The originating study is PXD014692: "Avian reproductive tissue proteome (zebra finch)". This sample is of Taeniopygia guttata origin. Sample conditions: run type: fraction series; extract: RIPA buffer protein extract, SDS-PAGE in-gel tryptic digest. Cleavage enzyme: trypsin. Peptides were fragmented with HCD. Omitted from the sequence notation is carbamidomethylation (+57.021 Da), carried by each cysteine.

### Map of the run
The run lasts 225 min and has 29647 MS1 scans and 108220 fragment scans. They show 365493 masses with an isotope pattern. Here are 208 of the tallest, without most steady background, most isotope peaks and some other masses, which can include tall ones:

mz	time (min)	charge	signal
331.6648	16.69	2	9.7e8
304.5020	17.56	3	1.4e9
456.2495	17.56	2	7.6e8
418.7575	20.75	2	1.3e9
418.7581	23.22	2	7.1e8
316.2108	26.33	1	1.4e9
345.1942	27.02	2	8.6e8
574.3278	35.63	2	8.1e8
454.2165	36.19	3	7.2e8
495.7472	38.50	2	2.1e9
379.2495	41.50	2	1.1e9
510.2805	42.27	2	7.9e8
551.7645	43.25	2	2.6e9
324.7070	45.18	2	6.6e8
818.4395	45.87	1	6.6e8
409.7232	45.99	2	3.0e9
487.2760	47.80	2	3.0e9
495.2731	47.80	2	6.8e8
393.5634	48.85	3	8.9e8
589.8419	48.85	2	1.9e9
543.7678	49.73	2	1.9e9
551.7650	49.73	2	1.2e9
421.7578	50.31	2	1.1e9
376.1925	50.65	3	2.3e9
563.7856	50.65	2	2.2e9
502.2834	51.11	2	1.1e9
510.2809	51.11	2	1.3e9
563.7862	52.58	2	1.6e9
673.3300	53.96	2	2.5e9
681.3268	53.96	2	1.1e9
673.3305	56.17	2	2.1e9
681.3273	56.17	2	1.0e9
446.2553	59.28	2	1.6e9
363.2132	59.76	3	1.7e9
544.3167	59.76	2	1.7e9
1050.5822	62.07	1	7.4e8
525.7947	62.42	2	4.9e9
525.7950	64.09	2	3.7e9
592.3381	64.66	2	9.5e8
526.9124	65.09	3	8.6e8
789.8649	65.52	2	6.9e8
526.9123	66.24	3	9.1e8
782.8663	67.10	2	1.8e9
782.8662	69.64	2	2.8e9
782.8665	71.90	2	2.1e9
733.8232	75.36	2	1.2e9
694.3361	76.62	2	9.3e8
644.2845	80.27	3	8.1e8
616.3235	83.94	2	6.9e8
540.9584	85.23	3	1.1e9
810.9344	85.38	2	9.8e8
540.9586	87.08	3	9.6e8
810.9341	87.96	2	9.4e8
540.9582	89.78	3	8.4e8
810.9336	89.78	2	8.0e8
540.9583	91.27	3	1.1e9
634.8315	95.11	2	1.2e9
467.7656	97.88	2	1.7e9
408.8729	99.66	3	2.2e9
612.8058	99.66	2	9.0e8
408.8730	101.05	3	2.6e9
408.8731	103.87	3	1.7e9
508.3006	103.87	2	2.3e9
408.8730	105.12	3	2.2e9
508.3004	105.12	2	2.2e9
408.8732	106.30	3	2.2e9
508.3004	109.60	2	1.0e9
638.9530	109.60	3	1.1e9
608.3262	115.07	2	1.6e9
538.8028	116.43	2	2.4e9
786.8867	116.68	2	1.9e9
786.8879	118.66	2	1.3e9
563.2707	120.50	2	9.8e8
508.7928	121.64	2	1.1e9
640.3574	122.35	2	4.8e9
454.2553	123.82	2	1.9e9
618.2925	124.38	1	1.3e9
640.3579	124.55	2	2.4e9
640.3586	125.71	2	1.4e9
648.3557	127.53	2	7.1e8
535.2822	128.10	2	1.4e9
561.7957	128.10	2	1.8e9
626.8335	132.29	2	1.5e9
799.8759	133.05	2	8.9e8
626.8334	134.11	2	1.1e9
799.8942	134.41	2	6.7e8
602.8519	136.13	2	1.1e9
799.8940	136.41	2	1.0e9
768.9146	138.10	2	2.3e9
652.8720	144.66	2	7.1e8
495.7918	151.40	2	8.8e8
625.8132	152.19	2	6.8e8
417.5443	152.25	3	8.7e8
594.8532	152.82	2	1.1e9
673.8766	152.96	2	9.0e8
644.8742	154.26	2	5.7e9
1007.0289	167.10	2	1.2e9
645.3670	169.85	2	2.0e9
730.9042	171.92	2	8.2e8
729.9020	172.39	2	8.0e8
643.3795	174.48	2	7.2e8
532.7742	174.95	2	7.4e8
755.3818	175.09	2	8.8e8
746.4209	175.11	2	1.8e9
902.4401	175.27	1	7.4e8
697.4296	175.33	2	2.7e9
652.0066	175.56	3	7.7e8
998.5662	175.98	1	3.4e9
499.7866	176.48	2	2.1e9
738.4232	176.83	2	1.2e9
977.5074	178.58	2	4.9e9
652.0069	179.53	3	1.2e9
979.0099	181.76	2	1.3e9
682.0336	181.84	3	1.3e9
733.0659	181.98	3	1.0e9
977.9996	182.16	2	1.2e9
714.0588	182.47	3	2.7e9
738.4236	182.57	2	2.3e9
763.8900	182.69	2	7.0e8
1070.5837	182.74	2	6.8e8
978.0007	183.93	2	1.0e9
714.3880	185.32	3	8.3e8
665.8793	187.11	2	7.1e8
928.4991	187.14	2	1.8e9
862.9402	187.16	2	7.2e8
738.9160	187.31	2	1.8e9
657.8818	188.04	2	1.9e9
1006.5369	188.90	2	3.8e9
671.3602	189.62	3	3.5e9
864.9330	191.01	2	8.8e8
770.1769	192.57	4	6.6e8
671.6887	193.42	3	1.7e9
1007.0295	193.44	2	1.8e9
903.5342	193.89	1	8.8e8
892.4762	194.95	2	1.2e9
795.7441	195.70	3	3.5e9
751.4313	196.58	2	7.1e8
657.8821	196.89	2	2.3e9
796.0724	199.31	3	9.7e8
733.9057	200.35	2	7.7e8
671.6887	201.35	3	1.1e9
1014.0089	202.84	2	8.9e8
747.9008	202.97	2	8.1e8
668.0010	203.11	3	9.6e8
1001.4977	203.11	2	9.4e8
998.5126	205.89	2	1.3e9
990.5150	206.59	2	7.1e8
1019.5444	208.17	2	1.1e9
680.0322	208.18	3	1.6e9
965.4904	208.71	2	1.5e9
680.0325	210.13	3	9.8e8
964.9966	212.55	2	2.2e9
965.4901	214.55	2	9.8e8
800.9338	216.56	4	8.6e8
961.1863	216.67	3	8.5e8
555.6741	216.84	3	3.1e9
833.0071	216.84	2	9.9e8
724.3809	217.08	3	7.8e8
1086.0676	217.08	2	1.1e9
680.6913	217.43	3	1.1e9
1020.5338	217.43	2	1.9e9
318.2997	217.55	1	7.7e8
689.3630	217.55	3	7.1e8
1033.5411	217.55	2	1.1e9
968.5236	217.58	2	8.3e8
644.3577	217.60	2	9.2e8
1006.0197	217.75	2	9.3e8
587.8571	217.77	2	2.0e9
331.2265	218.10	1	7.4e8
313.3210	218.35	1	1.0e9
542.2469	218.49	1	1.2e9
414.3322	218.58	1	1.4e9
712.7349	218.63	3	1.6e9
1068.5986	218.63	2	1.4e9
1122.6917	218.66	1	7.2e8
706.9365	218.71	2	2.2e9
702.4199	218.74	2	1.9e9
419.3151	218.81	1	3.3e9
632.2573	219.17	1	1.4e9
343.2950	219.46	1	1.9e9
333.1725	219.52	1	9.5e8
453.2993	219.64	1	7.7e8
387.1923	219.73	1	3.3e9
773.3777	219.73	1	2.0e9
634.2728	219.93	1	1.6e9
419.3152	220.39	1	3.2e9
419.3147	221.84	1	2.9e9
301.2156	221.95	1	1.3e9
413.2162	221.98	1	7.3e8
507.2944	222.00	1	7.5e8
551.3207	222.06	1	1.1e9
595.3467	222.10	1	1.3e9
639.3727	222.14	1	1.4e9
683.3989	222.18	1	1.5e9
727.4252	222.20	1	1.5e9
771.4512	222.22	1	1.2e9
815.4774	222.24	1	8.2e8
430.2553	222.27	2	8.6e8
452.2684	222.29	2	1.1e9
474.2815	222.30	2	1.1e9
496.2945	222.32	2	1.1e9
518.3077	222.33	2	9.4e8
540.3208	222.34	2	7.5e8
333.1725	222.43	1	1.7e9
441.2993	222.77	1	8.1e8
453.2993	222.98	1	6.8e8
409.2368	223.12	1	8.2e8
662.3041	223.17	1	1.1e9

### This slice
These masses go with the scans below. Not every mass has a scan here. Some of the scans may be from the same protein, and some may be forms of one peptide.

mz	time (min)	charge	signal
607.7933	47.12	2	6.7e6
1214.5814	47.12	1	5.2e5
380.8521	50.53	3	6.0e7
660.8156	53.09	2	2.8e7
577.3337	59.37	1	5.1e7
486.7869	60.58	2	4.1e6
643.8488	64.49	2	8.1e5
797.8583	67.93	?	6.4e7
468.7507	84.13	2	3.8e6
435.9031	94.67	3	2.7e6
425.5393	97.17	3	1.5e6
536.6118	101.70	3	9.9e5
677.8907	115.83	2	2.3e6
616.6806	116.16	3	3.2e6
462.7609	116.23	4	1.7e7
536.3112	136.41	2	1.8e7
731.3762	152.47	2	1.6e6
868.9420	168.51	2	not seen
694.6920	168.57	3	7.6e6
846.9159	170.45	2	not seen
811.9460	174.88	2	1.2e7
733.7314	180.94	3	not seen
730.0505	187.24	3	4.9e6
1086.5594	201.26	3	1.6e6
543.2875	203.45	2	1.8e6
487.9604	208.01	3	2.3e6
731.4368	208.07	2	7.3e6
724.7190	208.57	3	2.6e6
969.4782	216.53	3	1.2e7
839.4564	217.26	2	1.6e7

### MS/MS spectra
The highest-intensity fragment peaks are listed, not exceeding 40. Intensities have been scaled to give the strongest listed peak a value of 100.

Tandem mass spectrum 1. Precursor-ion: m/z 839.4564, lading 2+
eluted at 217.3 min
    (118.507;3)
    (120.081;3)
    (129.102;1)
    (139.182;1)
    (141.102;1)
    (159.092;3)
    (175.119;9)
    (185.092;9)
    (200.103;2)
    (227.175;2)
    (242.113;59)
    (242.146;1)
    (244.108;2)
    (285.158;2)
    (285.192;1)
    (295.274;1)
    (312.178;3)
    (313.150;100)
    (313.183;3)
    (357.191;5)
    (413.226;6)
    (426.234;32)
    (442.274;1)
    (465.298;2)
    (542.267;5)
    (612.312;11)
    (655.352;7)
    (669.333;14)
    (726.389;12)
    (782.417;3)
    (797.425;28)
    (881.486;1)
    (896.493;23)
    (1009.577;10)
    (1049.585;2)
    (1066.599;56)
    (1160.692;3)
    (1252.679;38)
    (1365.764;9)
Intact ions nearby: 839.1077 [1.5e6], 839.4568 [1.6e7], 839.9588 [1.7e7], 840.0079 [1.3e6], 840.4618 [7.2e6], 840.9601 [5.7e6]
Peak annotations:
175.119	y1
312.178	y2
413.226	y3
542.267	y4
655.352	y5
726.389	y6
797.425	y7
896.493	y8
1009.577	y9
1066.599	y10
1252.679	y11
1365.764	y12
185.092	b2
242.113	b3
313.150	b4
426.234	b5
612.312	b6
669.333	b7
782.417	b8
881.486	b9
285.158	a4
200.103	internal AGA
244.108	internal WG
357.191	internal LWG
159.092	imm. W
Proposed sequence: (ac)-AAGALWGLVAALETHR
How sure: 99%

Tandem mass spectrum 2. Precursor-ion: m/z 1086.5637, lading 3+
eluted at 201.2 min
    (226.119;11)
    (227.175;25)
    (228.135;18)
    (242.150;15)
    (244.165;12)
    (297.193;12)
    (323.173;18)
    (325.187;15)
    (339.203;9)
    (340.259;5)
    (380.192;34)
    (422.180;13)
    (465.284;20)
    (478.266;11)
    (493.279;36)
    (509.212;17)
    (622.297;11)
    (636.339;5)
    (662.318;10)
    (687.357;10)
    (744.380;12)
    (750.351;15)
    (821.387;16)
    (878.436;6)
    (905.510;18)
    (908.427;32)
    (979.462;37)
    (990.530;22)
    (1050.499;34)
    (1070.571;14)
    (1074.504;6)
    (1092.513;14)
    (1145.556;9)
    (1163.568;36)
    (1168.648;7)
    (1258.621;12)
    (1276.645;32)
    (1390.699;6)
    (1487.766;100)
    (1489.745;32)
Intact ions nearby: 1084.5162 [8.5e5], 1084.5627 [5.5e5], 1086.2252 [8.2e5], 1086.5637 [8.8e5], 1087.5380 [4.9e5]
Peak annotations:
422.180	y3
509.212	y4
622.297	y5
750.351	y6
821.387	y7
908.427	y8
979.462	y9
1050.499	y10
1390.699	y14
1487.766	y15
744.380	y15++
990.530	y21++
1092.513	b11
1163.568	b12
1276.645	b13
687.357	y14-NH3++
1074.504	b11-H2O
1145.556	b12-H2O
1258.621	b13-H2O
244.165	a3
226.119	internal GPA
227.175	internal LL
228.135	internal GGL
242.150	internal QL
323.173	internal PGPA
325.187	internal GLPG
339.203	internal ALPG
380.192	internal PGPAG
493.279	internal PGPAGL
Proposed sequence: ALSYGCQLAGAALPGPAGLPGGLLAASAQLSSCR picked at isotope +2
How sure: 90%

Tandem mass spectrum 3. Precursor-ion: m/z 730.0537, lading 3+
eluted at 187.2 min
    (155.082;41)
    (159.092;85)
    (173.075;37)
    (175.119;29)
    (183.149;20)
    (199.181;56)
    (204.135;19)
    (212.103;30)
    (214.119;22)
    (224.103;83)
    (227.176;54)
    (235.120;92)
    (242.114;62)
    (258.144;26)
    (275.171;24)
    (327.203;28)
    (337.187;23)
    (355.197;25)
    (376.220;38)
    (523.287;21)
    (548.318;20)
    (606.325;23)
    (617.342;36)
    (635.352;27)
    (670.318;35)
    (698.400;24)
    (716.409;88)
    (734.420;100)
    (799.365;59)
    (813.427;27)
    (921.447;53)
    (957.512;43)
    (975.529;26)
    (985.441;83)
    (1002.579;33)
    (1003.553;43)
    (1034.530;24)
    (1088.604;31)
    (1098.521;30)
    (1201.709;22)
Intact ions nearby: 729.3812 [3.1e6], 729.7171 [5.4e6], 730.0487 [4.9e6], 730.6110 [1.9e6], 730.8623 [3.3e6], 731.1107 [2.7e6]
Peak annotations:
275.171	y2
376.220	y3
523.287	y4
670.318	y5
799.365	y6
985.441	y7
1098.521	y8
235.120	b2
548.318	b5
635.352	b6
734.420	b7
975.529	b10
1088.604	b11
1201.709	b12
258.144	y2-NH3
606.325	y5-CH4SO
921.447	y7-CH4SO
1034.530	y8-CH4SO
617.342	b6-H2O
716.409	b7-H2O
957.512	b10-H2O
155.082	internal PG
199.181	internal LL-CO
224.103	internal PGS-H2O
227.176	internal LL
242.114	internal PGS
355.197	internal PGSL
159.092	imm. W
Proposed sequence: HPTLVSVPGSLLWEM(ox)FTQK picked at isotope +2
How sure: 99%

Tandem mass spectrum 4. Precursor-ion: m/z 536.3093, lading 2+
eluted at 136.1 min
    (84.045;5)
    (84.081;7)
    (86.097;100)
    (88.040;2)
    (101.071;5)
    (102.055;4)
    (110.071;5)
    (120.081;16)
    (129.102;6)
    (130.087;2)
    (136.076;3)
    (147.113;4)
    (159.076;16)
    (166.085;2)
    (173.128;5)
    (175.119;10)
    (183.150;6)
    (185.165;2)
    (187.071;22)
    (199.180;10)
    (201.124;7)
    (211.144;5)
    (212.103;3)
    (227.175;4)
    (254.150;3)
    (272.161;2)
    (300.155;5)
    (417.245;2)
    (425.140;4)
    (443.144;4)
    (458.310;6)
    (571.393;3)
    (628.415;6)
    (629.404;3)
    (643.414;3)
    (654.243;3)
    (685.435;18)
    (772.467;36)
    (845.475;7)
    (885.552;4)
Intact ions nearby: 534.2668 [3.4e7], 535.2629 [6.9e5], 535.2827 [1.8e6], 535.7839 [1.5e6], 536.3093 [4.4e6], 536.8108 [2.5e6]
Peak annotations:
175.119	y1
458.310	y4
571.393	y5
628.415	y6
685.435	y7
772.467	y8
885.552	y9
187.071	b2
300.155	b3
88.040	a1
159.076	a2
272.161	a3
173.128	internal LS-CO
199.180	internal LL-CO
201.124	internal LS
227.175	internal LL
86.097	imm. L/I
Proposed sequence: DALSGGLGLLR
How sure: 99%

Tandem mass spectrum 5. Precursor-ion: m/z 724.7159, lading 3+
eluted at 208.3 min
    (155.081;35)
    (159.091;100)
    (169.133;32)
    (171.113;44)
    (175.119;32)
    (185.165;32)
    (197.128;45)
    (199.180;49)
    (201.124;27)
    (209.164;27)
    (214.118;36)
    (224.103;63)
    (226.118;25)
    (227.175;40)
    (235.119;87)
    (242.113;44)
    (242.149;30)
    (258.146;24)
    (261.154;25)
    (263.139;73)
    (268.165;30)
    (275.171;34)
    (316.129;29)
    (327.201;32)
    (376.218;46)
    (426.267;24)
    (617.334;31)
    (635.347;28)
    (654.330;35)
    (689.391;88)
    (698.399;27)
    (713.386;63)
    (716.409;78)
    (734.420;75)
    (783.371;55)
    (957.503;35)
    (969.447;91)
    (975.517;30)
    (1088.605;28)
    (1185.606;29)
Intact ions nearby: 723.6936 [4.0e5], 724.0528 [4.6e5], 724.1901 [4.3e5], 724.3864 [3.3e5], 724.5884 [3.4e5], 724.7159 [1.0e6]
Peak annotations:
275.171	y2
376.218	y3
654.330	y5
783.371	y6
969.447	y7
235.119	b2
635.347	b6
734.420	b7
975.517	b10
1088.605	b11
258.146	y2-NH3
617.334	b6-H2O
716.409	b7-H2O
957.503	b10-H2O
155.081	internal PG
169.133	internal VP-CO
197.128	internal VP
199.180	internal LL-CO
201.124	internal SL
224.103	internal PGS-H2O
227.175	internal LL
242.113	internal PGS
316.129	internal WE
159.091	imm. W
Proposed sequence: HPTLVSVPGSLLWEMFTQK picked at isotope +2
How sure: 99%

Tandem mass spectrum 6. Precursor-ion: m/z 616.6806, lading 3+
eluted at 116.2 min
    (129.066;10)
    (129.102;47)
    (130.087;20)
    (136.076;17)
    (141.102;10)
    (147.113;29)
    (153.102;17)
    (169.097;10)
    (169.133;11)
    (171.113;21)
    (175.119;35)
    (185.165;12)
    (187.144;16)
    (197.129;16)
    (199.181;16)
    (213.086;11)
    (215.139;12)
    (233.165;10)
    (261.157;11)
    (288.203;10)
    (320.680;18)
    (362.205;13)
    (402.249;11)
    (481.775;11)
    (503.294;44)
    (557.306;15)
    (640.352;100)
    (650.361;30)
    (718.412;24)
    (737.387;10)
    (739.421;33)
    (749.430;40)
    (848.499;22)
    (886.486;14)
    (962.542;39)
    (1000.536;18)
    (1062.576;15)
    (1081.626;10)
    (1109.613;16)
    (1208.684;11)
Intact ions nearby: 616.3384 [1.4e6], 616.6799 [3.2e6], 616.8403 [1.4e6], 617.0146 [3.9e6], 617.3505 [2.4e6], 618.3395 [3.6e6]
Peak annotations:
175.119	y1
288.203	y2
402.249	y3
503.294	y4
640.352	y5
320.680	y5++
739.421	y6
886.486	y7
1000.536	y8
169.097	b2
650.361	b6
749.430	b7
848.499	b8
962.542	b9
481.775	b9++
1109.613	b10
1208.684	b11
141.102	a2
213.086	internal PD
Proposed sequence: APIRPDVVNFVHTNLR
How sure: 99%

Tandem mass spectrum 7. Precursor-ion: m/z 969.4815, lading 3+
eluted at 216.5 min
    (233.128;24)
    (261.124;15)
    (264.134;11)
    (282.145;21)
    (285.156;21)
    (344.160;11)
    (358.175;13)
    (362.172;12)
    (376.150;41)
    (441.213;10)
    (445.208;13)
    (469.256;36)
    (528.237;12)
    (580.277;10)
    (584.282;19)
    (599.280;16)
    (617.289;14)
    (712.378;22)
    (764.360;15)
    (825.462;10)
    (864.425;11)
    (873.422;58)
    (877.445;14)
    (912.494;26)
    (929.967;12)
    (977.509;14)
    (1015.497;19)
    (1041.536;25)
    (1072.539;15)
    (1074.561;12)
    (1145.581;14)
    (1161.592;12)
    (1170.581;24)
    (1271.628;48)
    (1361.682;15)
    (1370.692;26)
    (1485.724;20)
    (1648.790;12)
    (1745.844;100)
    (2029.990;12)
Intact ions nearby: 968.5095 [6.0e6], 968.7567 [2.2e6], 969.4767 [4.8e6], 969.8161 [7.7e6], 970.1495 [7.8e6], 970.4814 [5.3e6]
Peak annotations:
469.256	y3
584.282	y4
712.378	y5
825.462	y6
912.494	y7
1041.536	y8
1170.581	y9
1271.628	y10
1370.692	y11
1485.724	y12
1648.790	y13
1745.844	y14
873.422	y14++
929.967	y15++
2029.990	y17
1015.497	y17++
1145.581	y19++
1361.682	y23++
282.145	b3
445.208	b4
617.289	b6
764.360	b7
877.445	b8
1161.592	b11
864.425	y14-H2O++
264.134	b3-H2O
599.280	b6-H2O
233.128	internal PY-CO
261.124	internal PY
285.156	internal LGN
344.160	internal PYT-H2O
358.175	internal PPY
362.172	internal PYT
376.150	internal PYD
580.277	internal PYTAF
Proposed sequence: SPPYTAFLGNLPYDVTEESIKDFFR
How sure: 99%

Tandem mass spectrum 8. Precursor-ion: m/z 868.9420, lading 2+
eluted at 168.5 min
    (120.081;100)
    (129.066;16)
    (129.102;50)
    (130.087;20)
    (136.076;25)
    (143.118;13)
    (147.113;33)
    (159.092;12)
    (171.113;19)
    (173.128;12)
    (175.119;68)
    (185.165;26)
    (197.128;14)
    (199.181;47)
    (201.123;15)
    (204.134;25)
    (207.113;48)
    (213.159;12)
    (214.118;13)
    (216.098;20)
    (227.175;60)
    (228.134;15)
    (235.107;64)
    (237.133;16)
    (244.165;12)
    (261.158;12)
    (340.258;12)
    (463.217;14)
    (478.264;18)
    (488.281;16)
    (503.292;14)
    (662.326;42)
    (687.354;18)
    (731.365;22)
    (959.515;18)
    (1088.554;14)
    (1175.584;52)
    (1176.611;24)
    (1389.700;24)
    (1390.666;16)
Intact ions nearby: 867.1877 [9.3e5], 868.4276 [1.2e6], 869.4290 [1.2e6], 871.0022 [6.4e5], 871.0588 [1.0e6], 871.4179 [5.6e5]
Peak annotations:
175.119	y1
503.292	y4
959.515	y8
1088.554	y9
1175.584	y10
235.107	b2
463.217	b4
207.113	a2
120.081	imm. F
Proposed sequence: SFIDVSEDEVIQTVR
How sure: 99%

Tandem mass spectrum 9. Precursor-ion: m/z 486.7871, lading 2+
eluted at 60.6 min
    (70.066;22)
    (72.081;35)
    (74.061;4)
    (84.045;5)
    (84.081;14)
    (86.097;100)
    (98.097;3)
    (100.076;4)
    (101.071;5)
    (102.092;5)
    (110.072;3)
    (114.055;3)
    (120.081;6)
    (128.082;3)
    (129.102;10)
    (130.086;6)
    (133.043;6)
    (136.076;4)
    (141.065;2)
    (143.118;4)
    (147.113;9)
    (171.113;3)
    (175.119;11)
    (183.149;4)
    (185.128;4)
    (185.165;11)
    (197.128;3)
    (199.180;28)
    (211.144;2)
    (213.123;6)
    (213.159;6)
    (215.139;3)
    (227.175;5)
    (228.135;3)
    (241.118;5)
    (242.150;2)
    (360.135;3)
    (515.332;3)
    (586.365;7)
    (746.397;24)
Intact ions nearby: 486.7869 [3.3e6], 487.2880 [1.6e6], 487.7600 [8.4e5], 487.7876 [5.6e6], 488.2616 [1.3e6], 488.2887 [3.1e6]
Peak annotations:
175.119	y1
515.332	y4
586.365	y5
746.397	y6
227.175	b2
199.180	a2
185.165	internal VL-CO
213.159	internal VL
228.135	internal QV
360.135	internal CAQ
72.081	imm. V
84.045	imm. Q-NH3
86.097	imm. L/I
101.071	imm. Q
133.043	imm. C(cam)
Proposed sequence: LICAQVLR
How sure: 99%

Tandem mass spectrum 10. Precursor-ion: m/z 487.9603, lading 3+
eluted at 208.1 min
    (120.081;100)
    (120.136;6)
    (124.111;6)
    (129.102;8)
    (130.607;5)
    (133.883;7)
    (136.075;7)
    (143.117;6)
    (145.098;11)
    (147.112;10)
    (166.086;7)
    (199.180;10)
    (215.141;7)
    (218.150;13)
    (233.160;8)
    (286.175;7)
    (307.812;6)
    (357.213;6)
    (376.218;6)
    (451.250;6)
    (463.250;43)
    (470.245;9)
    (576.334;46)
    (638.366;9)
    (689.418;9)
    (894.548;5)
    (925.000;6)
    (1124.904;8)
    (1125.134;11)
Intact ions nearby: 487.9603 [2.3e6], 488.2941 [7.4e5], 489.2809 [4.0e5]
Peak annotations:
147.112	y1
218.150	y2
145.098	y3++
376.218	y4
463.250	y5
576.334	y6
689.418	y7
286.175	b3
357.213	b4
129.102	y1-H2O
120.081	imm. F
Proposed sequence: ATIAVLGFILSSAAK
How sure: 99%

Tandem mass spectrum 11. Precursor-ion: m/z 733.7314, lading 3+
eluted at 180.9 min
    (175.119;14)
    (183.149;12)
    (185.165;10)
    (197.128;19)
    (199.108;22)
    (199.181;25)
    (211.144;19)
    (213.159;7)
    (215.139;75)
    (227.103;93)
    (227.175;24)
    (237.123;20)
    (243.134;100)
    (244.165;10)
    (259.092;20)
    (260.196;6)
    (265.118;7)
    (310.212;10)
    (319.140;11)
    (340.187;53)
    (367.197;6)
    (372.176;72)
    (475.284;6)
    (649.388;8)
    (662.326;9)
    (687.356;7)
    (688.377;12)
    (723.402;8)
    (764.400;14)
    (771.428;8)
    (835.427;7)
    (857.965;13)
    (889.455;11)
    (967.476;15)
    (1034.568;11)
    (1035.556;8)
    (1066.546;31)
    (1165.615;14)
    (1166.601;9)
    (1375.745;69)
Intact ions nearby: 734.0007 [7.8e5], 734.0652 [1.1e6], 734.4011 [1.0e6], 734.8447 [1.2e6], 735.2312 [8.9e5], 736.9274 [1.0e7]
Peak annotations:
367.197	y3
723.402	y6
967.476	y8
1066.546	y9
1165.615	y10
1375.745	y12
688.377	y12++
857.965	y15++
243.134	b2
372.176	b3
1034.568	b9
215.139	a2
183.149	internal IP-CO
185.165	internal LV-CO
199.108	internal PE-CO
211.144	internal IP
213.159	internal LV
227.103	internal PE
259.092	internal EE
310.212	internal PLV
340.187	internal EIP
649.388	internal PELPLV
Proposed sequence: IEEIPELPLVVEDKVEGYK
How sure: 99%

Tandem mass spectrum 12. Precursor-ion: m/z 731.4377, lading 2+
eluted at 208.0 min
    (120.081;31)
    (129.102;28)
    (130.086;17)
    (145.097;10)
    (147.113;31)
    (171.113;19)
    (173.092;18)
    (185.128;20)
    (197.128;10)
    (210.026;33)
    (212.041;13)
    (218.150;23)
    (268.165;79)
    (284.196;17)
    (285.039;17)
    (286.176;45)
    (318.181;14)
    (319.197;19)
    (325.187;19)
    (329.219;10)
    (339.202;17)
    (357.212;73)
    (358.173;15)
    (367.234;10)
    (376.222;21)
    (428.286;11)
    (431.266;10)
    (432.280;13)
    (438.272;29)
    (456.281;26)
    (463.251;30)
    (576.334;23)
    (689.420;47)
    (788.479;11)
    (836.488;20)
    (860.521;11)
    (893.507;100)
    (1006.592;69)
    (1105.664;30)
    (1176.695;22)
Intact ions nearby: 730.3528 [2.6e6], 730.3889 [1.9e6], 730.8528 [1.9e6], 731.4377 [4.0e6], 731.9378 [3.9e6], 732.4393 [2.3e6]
Same neutral mass as scan 10, in a different charge state and at about the same time. Recurring here: scan 10's b3, b4, y1, y2, y4, y5, y6 and y7.
Peak annotations:
147.113	y1
218.150	y2
376.222	y4
463.251	y5
576.334	y6
689.420	y7
836.488	y8
893.507	y9
1006.592	y10
1105.664	y11
1176.695	y12
173.092	b2
286.176	b3
357.212	b4
456.281	b5
129.102	y1-H2O
130.086	y1-NH3
268.165	b3-H2O
339.202	b4-H2O
438.272	b5-H2O
145.097	a2
329.219	a4
428.286	a5
171.113	internal AV
185.128	internal IA
284.196	internal IAV
318.181	internal LGF
431.266	internal LGFI
120.081	imm. F
Proposed sequence: ATIAVLGFILSSAAK
How sure: 99%

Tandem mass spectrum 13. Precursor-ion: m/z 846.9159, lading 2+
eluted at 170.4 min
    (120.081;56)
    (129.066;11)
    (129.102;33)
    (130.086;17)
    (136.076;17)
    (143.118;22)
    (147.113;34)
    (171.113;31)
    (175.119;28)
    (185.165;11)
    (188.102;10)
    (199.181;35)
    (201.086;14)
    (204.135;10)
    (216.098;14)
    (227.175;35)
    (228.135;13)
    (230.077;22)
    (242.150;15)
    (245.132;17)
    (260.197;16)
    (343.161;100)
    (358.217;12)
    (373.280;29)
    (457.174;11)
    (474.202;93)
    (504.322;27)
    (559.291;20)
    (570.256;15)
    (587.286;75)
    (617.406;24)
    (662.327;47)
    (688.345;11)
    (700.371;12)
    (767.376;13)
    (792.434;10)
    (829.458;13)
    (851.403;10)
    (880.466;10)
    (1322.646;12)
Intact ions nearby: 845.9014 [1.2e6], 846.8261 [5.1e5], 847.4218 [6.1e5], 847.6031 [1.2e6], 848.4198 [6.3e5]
Peak annotations:
147.113	y1
767.376	y6
880.466	y7
1322.646	y11
171.113	b2
242.150	b3
129.102	y1-H2O
130.086	y1-NH3
143.118	a2
120.081	imm. F
Proposed sequence: GLAEGEQQLMQDFVK
How sure: 90%

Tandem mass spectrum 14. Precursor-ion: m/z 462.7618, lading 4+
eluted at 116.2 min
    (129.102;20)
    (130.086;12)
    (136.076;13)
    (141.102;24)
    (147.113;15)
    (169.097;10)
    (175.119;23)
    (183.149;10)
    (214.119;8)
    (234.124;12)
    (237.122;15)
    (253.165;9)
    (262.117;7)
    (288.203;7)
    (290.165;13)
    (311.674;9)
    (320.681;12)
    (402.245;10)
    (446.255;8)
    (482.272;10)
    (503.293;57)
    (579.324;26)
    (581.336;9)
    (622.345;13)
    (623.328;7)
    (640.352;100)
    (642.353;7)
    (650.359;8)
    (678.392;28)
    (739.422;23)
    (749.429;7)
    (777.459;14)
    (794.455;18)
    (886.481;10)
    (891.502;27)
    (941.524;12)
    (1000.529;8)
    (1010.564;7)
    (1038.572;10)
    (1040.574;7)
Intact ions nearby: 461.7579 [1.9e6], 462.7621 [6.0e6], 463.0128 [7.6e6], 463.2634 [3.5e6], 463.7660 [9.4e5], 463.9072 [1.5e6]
Same neutral mass as scan 6, in a different charge state and at about the same time. Recurring here: that scan's y2, y3, y4, y5, y5++, y6, y7 and y8.
Peak annotations:
175.119	y1
288.203	y2
402.245	y3
503.293	y4
640.352	y5
320.681	y5++
214.119	y5+++
739.422	y6
886.481	y7
1000.529	y8
169.097	b2
650.359	b6
749.429	b7
622.345	y5-H2O
623.328	y5-NH3
311.674	y5-H2O++
141.102	a2
234.124	internal NF-CO
262.117	internal NF
482.272	internal IRPD
579.324	internal PIRPD
678.392	internal PIRPDV
Proposed sequence: APIRPDVVNFVHTNLR
How sure: 99%

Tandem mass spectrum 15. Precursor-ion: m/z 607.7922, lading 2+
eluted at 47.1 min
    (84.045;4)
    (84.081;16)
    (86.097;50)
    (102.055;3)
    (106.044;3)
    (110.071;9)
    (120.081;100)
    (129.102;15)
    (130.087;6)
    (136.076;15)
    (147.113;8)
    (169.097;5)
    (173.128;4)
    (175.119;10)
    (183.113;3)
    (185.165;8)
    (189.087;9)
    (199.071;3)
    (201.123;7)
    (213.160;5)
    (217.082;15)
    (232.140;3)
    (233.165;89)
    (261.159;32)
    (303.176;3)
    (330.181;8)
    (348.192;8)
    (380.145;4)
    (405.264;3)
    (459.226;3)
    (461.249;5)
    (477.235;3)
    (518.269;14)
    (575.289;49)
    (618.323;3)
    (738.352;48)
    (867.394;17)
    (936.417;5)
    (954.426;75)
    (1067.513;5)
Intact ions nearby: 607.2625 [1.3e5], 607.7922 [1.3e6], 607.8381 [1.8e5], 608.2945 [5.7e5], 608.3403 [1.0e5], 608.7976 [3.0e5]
Peak annotations:
175.119	y1
232.140	y2
303.176	y3
461.249	y5
518.269	y6
575.289	y7
738.352	y8
867.394	y9
954.426	y10
1067.513	y11
261.159	b2
348.192	b3
477.235	b4
936.417	y10-H2O
330.181	b3-H2O
459.226	b4-H2O
233.165	a2
173.128	internal LS-CO
183.113	internal LS-H2O
189.087	internal SE-CO
199.071	internal SE-H2O
201.123	internal LS
217.082	internal SE
380.145	internal SEY
84.045	imm. E-H2O
86.097	imm. L/I
102.055	imm. E
120.081	imm. F
136.076	imm. Y
Proposed sequence: FLSEYGGGTAGR
How sure: 99%

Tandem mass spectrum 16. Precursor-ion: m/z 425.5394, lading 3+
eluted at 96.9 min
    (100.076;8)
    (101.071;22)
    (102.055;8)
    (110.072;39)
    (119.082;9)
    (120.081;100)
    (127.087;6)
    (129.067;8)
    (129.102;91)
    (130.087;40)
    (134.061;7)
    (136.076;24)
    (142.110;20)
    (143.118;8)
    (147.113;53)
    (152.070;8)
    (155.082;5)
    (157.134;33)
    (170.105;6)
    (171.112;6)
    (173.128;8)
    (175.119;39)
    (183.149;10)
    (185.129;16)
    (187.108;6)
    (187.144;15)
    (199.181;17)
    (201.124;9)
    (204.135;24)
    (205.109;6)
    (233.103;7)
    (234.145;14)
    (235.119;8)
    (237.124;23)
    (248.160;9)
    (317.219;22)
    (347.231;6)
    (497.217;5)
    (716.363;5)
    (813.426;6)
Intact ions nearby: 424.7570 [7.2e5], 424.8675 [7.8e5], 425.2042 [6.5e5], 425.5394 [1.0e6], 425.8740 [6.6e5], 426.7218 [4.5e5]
Peak annotations: no assignments
Proposed sequence: no peptide assigned

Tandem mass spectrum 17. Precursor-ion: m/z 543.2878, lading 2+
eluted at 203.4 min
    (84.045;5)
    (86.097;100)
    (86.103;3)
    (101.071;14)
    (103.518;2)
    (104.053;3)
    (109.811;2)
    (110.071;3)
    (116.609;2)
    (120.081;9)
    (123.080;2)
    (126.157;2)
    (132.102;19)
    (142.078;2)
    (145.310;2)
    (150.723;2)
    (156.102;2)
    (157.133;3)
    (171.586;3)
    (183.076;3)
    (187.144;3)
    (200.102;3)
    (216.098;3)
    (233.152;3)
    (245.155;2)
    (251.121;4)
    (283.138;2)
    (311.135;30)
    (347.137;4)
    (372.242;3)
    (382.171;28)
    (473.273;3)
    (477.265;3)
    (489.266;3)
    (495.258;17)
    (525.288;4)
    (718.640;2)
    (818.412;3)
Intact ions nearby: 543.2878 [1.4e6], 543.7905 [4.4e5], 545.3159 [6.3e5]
Peak annotations:
132.102	y1
183.076	b2
311.135	b3
382.171	b4
495.258	b5
84.045	a1
283.138	a3
200.102	internal AQ
216.098	internal NT
347.137	internal MNT
86.097	imm. L/I
101.071	imm. Q
104.053	imm. M
Proposed sequence: (pyro)-QAQALMNTLL
How sure: 95%

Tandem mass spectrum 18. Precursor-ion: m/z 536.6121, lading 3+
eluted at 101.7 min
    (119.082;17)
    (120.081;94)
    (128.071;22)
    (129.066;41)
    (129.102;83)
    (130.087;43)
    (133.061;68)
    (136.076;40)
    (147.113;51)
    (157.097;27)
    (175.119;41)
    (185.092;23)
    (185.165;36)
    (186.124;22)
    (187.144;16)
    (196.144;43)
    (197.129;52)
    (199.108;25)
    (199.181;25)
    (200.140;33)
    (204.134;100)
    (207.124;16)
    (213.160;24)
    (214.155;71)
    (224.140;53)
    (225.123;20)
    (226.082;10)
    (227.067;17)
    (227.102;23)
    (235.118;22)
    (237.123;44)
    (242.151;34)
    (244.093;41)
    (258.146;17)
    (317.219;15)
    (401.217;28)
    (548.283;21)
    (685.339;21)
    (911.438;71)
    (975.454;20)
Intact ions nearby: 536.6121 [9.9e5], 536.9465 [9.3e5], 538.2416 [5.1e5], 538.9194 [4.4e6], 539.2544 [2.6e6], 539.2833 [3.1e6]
Peak annotations:
175.119	y1
401.217	y3
548.283	y4
685.339	y5
911.438	y7
244.093	b2
226.082	b2-H2O
227.067	b2-NH3
120.081	imm. F
Proposed sequence: DQQLVLPEHFPER
How sure: 99%

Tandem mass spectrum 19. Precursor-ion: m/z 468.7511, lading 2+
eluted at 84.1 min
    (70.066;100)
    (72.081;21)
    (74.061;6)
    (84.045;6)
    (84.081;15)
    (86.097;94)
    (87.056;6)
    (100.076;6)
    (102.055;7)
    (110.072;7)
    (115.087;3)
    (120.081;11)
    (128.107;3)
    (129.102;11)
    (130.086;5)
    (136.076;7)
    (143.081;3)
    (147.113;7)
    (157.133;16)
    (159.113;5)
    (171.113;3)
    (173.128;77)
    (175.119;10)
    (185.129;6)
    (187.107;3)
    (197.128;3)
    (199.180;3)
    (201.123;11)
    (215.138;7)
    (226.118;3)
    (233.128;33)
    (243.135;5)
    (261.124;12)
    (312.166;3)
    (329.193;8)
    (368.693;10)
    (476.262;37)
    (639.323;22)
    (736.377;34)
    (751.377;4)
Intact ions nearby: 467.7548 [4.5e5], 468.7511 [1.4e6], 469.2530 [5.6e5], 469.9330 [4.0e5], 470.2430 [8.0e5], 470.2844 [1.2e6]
Peak annotations:
175.119	y1
329.193	y3
476.262	y4
639.323	y5
736.377	y6
368.693	y6++
201.123	b2
312.166	y3-NH3
173.128	a2
233.128	internal PY-CO
261.124	internal PY
70.066	imm. P
86.097	imm. L/I
120.081	imm. F
136.076	imm. Y
Proposed sequence: SLPYFGPR
How sure: 99%

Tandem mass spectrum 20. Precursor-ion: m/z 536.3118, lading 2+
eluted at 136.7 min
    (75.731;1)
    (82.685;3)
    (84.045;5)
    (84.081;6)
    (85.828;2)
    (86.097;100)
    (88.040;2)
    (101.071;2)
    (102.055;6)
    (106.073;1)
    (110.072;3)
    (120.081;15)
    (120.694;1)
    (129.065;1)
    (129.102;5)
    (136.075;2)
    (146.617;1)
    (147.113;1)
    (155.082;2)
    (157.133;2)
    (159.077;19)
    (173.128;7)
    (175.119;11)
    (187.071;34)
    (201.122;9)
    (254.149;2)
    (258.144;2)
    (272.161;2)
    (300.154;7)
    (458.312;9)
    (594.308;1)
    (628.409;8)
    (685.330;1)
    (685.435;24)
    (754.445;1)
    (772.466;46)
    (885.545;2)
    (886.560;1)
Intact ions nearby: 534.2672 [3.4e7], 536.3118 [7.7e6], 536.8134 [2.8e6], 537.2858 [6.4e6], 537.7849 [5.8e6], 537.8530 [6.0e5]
Same precursor as scan 4. Shared peaks include scan 4's b2, b3, y1, y4, y6, y7, y8 and y9.
Peak annotations:
175.119	y1
458.312	y4
628.409	y6
685.435	y7
772.466	y8
885.545	y9
187.071	b2
300.154	b3
88.040	a1
159.077	a2
272.161	a3
173.128	internal LS-CO
201.122	internal LS
258.144	internal LSG
86.097	imm. L/I
Proposed sequence: DALSGGLGLLR
How sure: 99%

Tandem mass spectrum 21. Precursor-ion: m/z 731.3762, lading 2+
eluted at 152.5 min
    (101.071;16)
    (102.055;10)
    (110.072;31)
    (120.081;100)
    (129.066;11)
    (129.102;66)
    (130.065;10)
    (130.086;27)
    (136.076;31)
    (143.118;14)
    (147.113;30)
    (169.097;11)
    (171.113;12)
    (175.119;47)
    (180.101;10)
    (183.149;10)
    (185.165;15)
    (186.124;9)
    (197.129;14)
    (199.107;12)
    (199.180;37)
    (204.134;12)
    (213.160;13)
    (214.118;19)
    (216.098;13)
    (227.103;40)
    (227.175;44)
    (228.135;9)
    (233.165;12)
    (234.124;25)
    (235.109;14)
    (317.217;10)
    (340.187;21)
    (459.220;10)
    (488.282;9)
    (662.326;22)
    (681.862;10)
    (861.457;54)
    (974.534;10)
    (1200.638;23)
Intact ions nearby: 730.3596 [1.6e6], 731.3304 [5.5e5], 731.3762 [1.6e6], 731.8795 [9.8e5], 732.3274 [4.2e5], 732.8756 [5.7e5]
Peak annotations:
175.119	y1
861.457	y9
974.534	y10
1200.638	y12
234.124	a2
214.118	internal VGG
340.187	internal PEL
102.055	imm. E
120.081	imm. F
Proposed sequence: NFPELPVGGATFGR
How sure: 60%
Alternatives: another sequence or form 40%

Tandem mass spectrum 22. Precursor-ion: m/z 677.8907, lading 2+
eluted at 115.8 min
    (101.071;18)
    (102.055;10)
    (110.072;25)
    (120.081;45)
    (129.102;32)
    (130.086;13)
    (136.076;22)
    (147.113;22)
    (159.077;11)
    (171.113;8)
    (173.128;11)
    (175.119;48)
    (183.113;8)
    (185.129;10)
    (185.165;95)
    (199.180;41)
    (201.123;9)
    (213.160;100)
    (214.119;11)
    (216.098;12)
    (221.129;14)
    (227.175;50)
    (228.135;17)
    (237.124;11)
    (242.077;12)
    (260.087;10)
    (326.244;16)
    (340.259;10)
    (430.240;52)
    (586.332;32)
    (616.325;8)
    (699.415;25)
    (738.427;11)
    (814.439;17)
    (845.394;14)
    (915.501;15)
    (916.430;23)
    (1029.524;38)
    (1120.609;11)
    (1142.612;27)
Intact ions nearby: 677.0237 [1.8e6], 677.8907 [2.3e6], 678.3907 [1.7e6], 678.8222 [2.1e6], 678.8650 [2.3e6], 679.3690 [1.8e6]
Peak annotations:
175.119	y1
430.240	y4
586.332	y6
699.415	y7
814.439	y8
1029.524	y10
1142.612	y11
213.160	b2
326.244	b3
185.165	a2
159.077	internal SA
171.113	internal LG
216.098	internal NT
228.135	internal LN
Proposed sequence: LVLNTDLGVPSAR
How sure: 99%

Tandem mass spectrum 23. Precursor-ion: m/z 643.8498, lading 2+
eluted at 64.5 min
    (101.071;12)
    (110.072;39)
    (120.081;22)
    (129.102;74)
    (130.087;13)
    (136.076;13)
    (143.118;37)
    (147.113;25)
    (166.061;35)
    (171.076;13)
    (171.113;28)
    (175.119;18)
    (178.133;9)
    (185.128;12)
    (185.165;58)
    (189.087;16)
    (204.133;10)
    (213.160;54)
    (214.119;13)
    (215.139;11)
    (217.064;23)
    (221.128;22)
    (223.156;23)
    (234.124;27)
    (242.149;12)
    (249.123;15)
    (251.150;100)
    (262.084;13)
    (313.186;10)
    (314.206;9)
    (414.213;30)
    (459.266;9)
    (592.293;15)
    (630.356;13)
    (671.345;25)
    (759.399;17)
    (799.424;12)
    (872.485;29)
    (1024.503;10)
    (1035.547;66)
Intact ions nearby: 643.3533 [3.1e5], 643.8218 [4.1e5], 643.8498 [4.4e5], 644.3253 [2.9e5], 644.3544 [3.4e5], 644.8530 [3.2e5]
Peak annotations:
175.119	y1
630.356	y6
759.399	y7
872.485	y8
1035.547	y9
251.150	b2
414.213	b3
223.156	a2
110.072	imm. H
136.076	imm. Y
Proposed sequence: LHYLETPSGLR picked at isotope +1
How sure: 99%

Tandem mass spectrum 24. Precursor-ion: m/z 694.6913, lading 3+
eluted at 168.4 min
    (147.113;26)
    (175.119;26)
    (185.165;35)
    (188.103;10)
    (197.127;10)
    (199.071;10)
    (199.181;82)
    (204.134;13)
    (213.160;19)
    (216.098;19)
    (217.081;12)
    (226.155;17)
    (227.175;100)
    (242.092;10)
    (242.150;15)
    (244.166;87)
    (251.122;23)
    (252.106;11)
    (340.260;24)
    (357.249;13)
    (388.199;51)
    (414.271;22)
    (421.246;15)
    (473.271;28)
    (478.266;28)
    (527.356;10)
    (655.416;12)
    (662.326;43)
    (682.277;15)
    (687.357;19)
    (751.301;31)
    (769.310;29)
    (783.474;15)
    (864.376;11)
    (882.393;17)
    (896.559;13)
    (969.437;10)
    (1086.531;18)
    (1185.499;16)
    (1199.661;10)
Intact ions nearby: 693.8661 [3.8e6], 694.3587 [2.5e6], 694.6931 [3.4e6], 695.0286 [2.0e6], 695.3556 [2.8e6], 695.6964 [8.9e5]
Peak annotations:
147.113	y1
244.166	y2
357.249	y3
414.271	y4
527.356	y5
655.416	y6
783.474	y7
896.559	y8
1199.661	y11
252.106	b2
682.277	b6
769.310	b7
882.393	b8
969.437	b9
1185.499	b11
226.155	y2-H2O
751.301	b7-H2O
864.376	b8-H2O
Proposed sequence: HNVDSESLSSELQQLGLPK picked at isotope +1
How sure: 99%

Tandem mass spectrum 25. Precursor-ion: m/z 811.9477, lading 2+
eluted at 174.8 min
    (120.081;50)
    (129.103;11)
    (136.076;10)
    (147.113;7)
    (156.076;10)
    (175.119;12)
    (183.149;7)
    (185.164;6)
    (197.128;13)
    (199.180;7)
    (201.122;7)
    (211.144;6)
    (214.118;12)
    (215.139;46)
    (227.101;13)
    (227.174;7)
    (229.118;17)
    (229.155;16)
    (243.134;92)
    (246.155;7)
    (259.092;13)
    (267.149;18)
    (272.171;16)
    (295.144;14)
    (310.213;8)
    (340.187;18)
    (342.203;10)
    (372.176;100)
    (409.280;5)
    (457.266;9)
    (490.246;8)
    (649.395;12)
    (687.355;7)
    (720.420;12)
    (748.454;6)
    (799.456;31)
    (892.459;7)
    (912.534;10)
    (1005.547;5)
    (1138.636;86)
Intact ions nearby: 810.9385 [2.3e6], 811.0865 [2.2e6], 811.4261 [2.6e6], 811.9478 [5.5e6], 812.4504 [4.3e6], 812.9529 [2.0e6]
Compared with scan 11, the neutral mass is about 576.29 Da lighter. Shared peaks include that scan's b2 and b3. Moved by the same mass: scan 11's y6 to 147.113 (y1 here), y9 to 490.246 (y4 here), y12 to 799.456 (y7 here).
Peak annotations:
147.113	y1
490.246	y4
799.456	y7
912.534	y8
1138.636	y10
243.134	b2
372.176	b3
129.103	y1-H2O
215.139	a2
183.149	internal IP-CO
201.122	internal VE-CO
211.144	internal IP
227.101	internal PE
229.118	internal VE
259.092	internal EE
310.213	internal PLV
340.187	internal EIP
409.280	internal PLVV
649.395	internal PELPLV
Proposed sequence: IEEIPELPLVVEDK
How sure: 99%

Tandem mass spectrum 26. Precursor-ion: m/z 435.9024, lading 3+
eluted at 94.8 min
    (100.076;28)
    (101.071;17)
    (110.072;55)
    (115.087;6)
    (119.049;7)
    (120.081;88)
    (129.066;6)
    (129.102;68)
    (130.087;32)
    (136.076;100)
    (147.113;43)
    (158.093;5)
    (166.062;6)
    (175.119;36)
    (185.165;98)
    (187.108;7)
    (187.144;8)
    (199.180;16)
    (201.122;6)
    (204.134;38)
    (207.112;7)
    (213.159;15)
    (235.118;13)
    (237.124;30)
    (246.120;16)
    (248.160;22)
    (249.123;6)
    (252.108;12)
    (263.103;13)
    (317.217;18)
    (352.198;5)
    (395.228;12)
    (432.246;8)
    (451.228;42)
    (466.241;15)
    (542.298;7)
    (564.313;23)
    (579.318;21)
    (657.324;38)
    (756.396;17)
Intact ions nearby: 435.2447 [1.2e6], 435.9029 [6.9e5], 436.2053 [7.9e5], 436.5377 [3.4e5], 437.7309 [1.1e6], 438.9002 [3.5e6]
Peak annotations:
175.119	y1
451.228	y3
564.313	y4
352.198	b3
466.241	b4
579.318	b5
158.093	y1-NH3
187.144	a2
110.072	imm. H
120.081	imm. F
136.076	imm. Y
Proposed sequence: TIHNLYIFER
How sure: 99%
Likely co-fragmented peptide: LVDFFTK/2 at m/z 435.24, with y1 147.113, b2 213.159, y2 248.160, y3 395.228, y4 542.298, y5 657.324, y6 756.396

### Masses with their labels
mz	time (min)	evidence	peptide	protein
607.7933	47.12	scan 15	FLSEYGGGTAGR	DAD1
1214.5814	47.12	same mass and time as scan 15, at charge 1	FLSEYGGGTAGR	DAD1
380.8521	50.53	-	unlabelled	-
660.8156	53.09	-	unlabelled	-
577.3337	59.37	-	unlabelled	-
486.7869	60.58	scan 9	LICAQVLR	COMMD4
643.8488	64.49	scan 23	LHYLETPSGLR picked at isotope +1	TRAPPC1
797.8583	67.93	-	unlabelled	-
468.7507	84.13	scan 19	SLPYFGPR	TRAPPC1
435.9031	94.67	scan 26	TIHNLYIFER	TRAPPC1
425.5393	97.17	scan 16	unlabelled	-
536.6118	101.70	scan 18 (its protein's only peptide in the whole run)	DQQLVLPEHFPER	BTB domain-containing protein (H0Z533) (rests on one peptide)
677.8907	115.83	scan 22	LVLNTDLGVPSAR	TRAPPC1
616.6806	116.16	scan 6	APIRPDVVNFVHTNLR	RPL4
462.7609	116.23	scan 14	APIRPDVVNFVHTNLR	RPL4
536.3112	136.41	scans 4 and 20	DALSGGLGLLR	MTDH
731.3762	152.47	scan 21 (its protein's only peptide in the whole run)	NFPELPVGGATFGR (uncertain)	Ig-like domain-containing protein (A0A674HTQ2), if the peptide is right (rests on one peptide)
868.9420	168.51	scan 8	SFIDVSEDEVIQTVR	MTDH
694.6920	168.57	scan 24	HNVDSESLSSELQQLGLPK picked at isotope +1	COMMD4
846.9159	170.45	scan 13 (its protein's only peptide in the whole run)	GLAEGEQQLMQDFVK	LMCD1 (rests on one peptide)
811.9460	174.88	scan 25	IEEIPELPLVVEDK	RPL4
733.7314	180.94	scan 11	IEEIPELPLVVEDKVEGYK	RPL4
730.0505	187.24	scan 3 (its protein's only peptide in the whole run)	HPTLVSVPGSLLWEM(ox)FTQK picked at isotope +2	BTB domain-containing protein (H0Z533) (rests on one peptide)
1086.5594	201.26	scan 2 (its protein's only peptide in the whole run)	ALSYGCQLAGAALPGPAGLPGGLLAASAQLSSCR picked at isotope +2	PEX11G (rests on one peptide)
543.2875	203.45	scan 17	(pyro)-QAQALMNTLL	COMMD4
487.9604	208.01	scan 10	ATIAVLGFILSSAAK	COMMD4
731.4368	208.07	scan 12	ATIAVLGFILSSAAK	COMMD4
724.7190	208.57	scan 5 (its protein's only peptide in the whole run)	HPTLVSVPGSLLWEMFTQK picked at isotope +2	BTB domain-containing protein (H0Z533) (rests on one peptide)
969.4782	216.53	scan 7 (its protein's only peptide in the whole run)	SPPYTAFLGNLPYDVTEESIKDFFR	EIF4B (rests on one peptide)
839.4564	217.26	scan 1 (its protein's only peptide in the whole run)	(ac)-AAGALWGLVAALETHR	PEX11G (rests on one peptide)

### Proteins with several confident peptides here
- Scans 1 and 2: 2 peptides of Peroxisomal biogenesis factor 11 gamma (PEX11G, A0A674HGE9). These scans cover residues 2-17 and 25-58 of its 232 residues.
- Scans 3, 5 and 18: 2 peptides of BTB domain-containing protein (H0Z533). These scans cover residues 71-89 and 120-132 of its 589 residues.
- Scans 4, 8 and 20: 2 peptides of Metadherin (MTDH, A0A674HF92). These scans cover residues 23-33 and 140-154 of its 623 residues.
- Scans 6, 11, 14 and 25: 3 peptides of Ribosomal protein L4 (RPL4, H0ZGK7). These scans cover residues 30-45 and 144-162 of its 400 residues.
- Scans 9, 10, 12, 17 and 24: 4 peptides of COMM domain containing 4 (COMMD4, H0Z069). These scans cover residues 31-38, 66-99 and 103-112 of its 112 residues.
- Scans 19, 22, 23 and 26: 4 peptides of Trafficking protein particle complex subunit (TRAPPC1, A0A674HUF5). These scans cover residues 2-11, 71-94 and 136-143 of its 147 residues.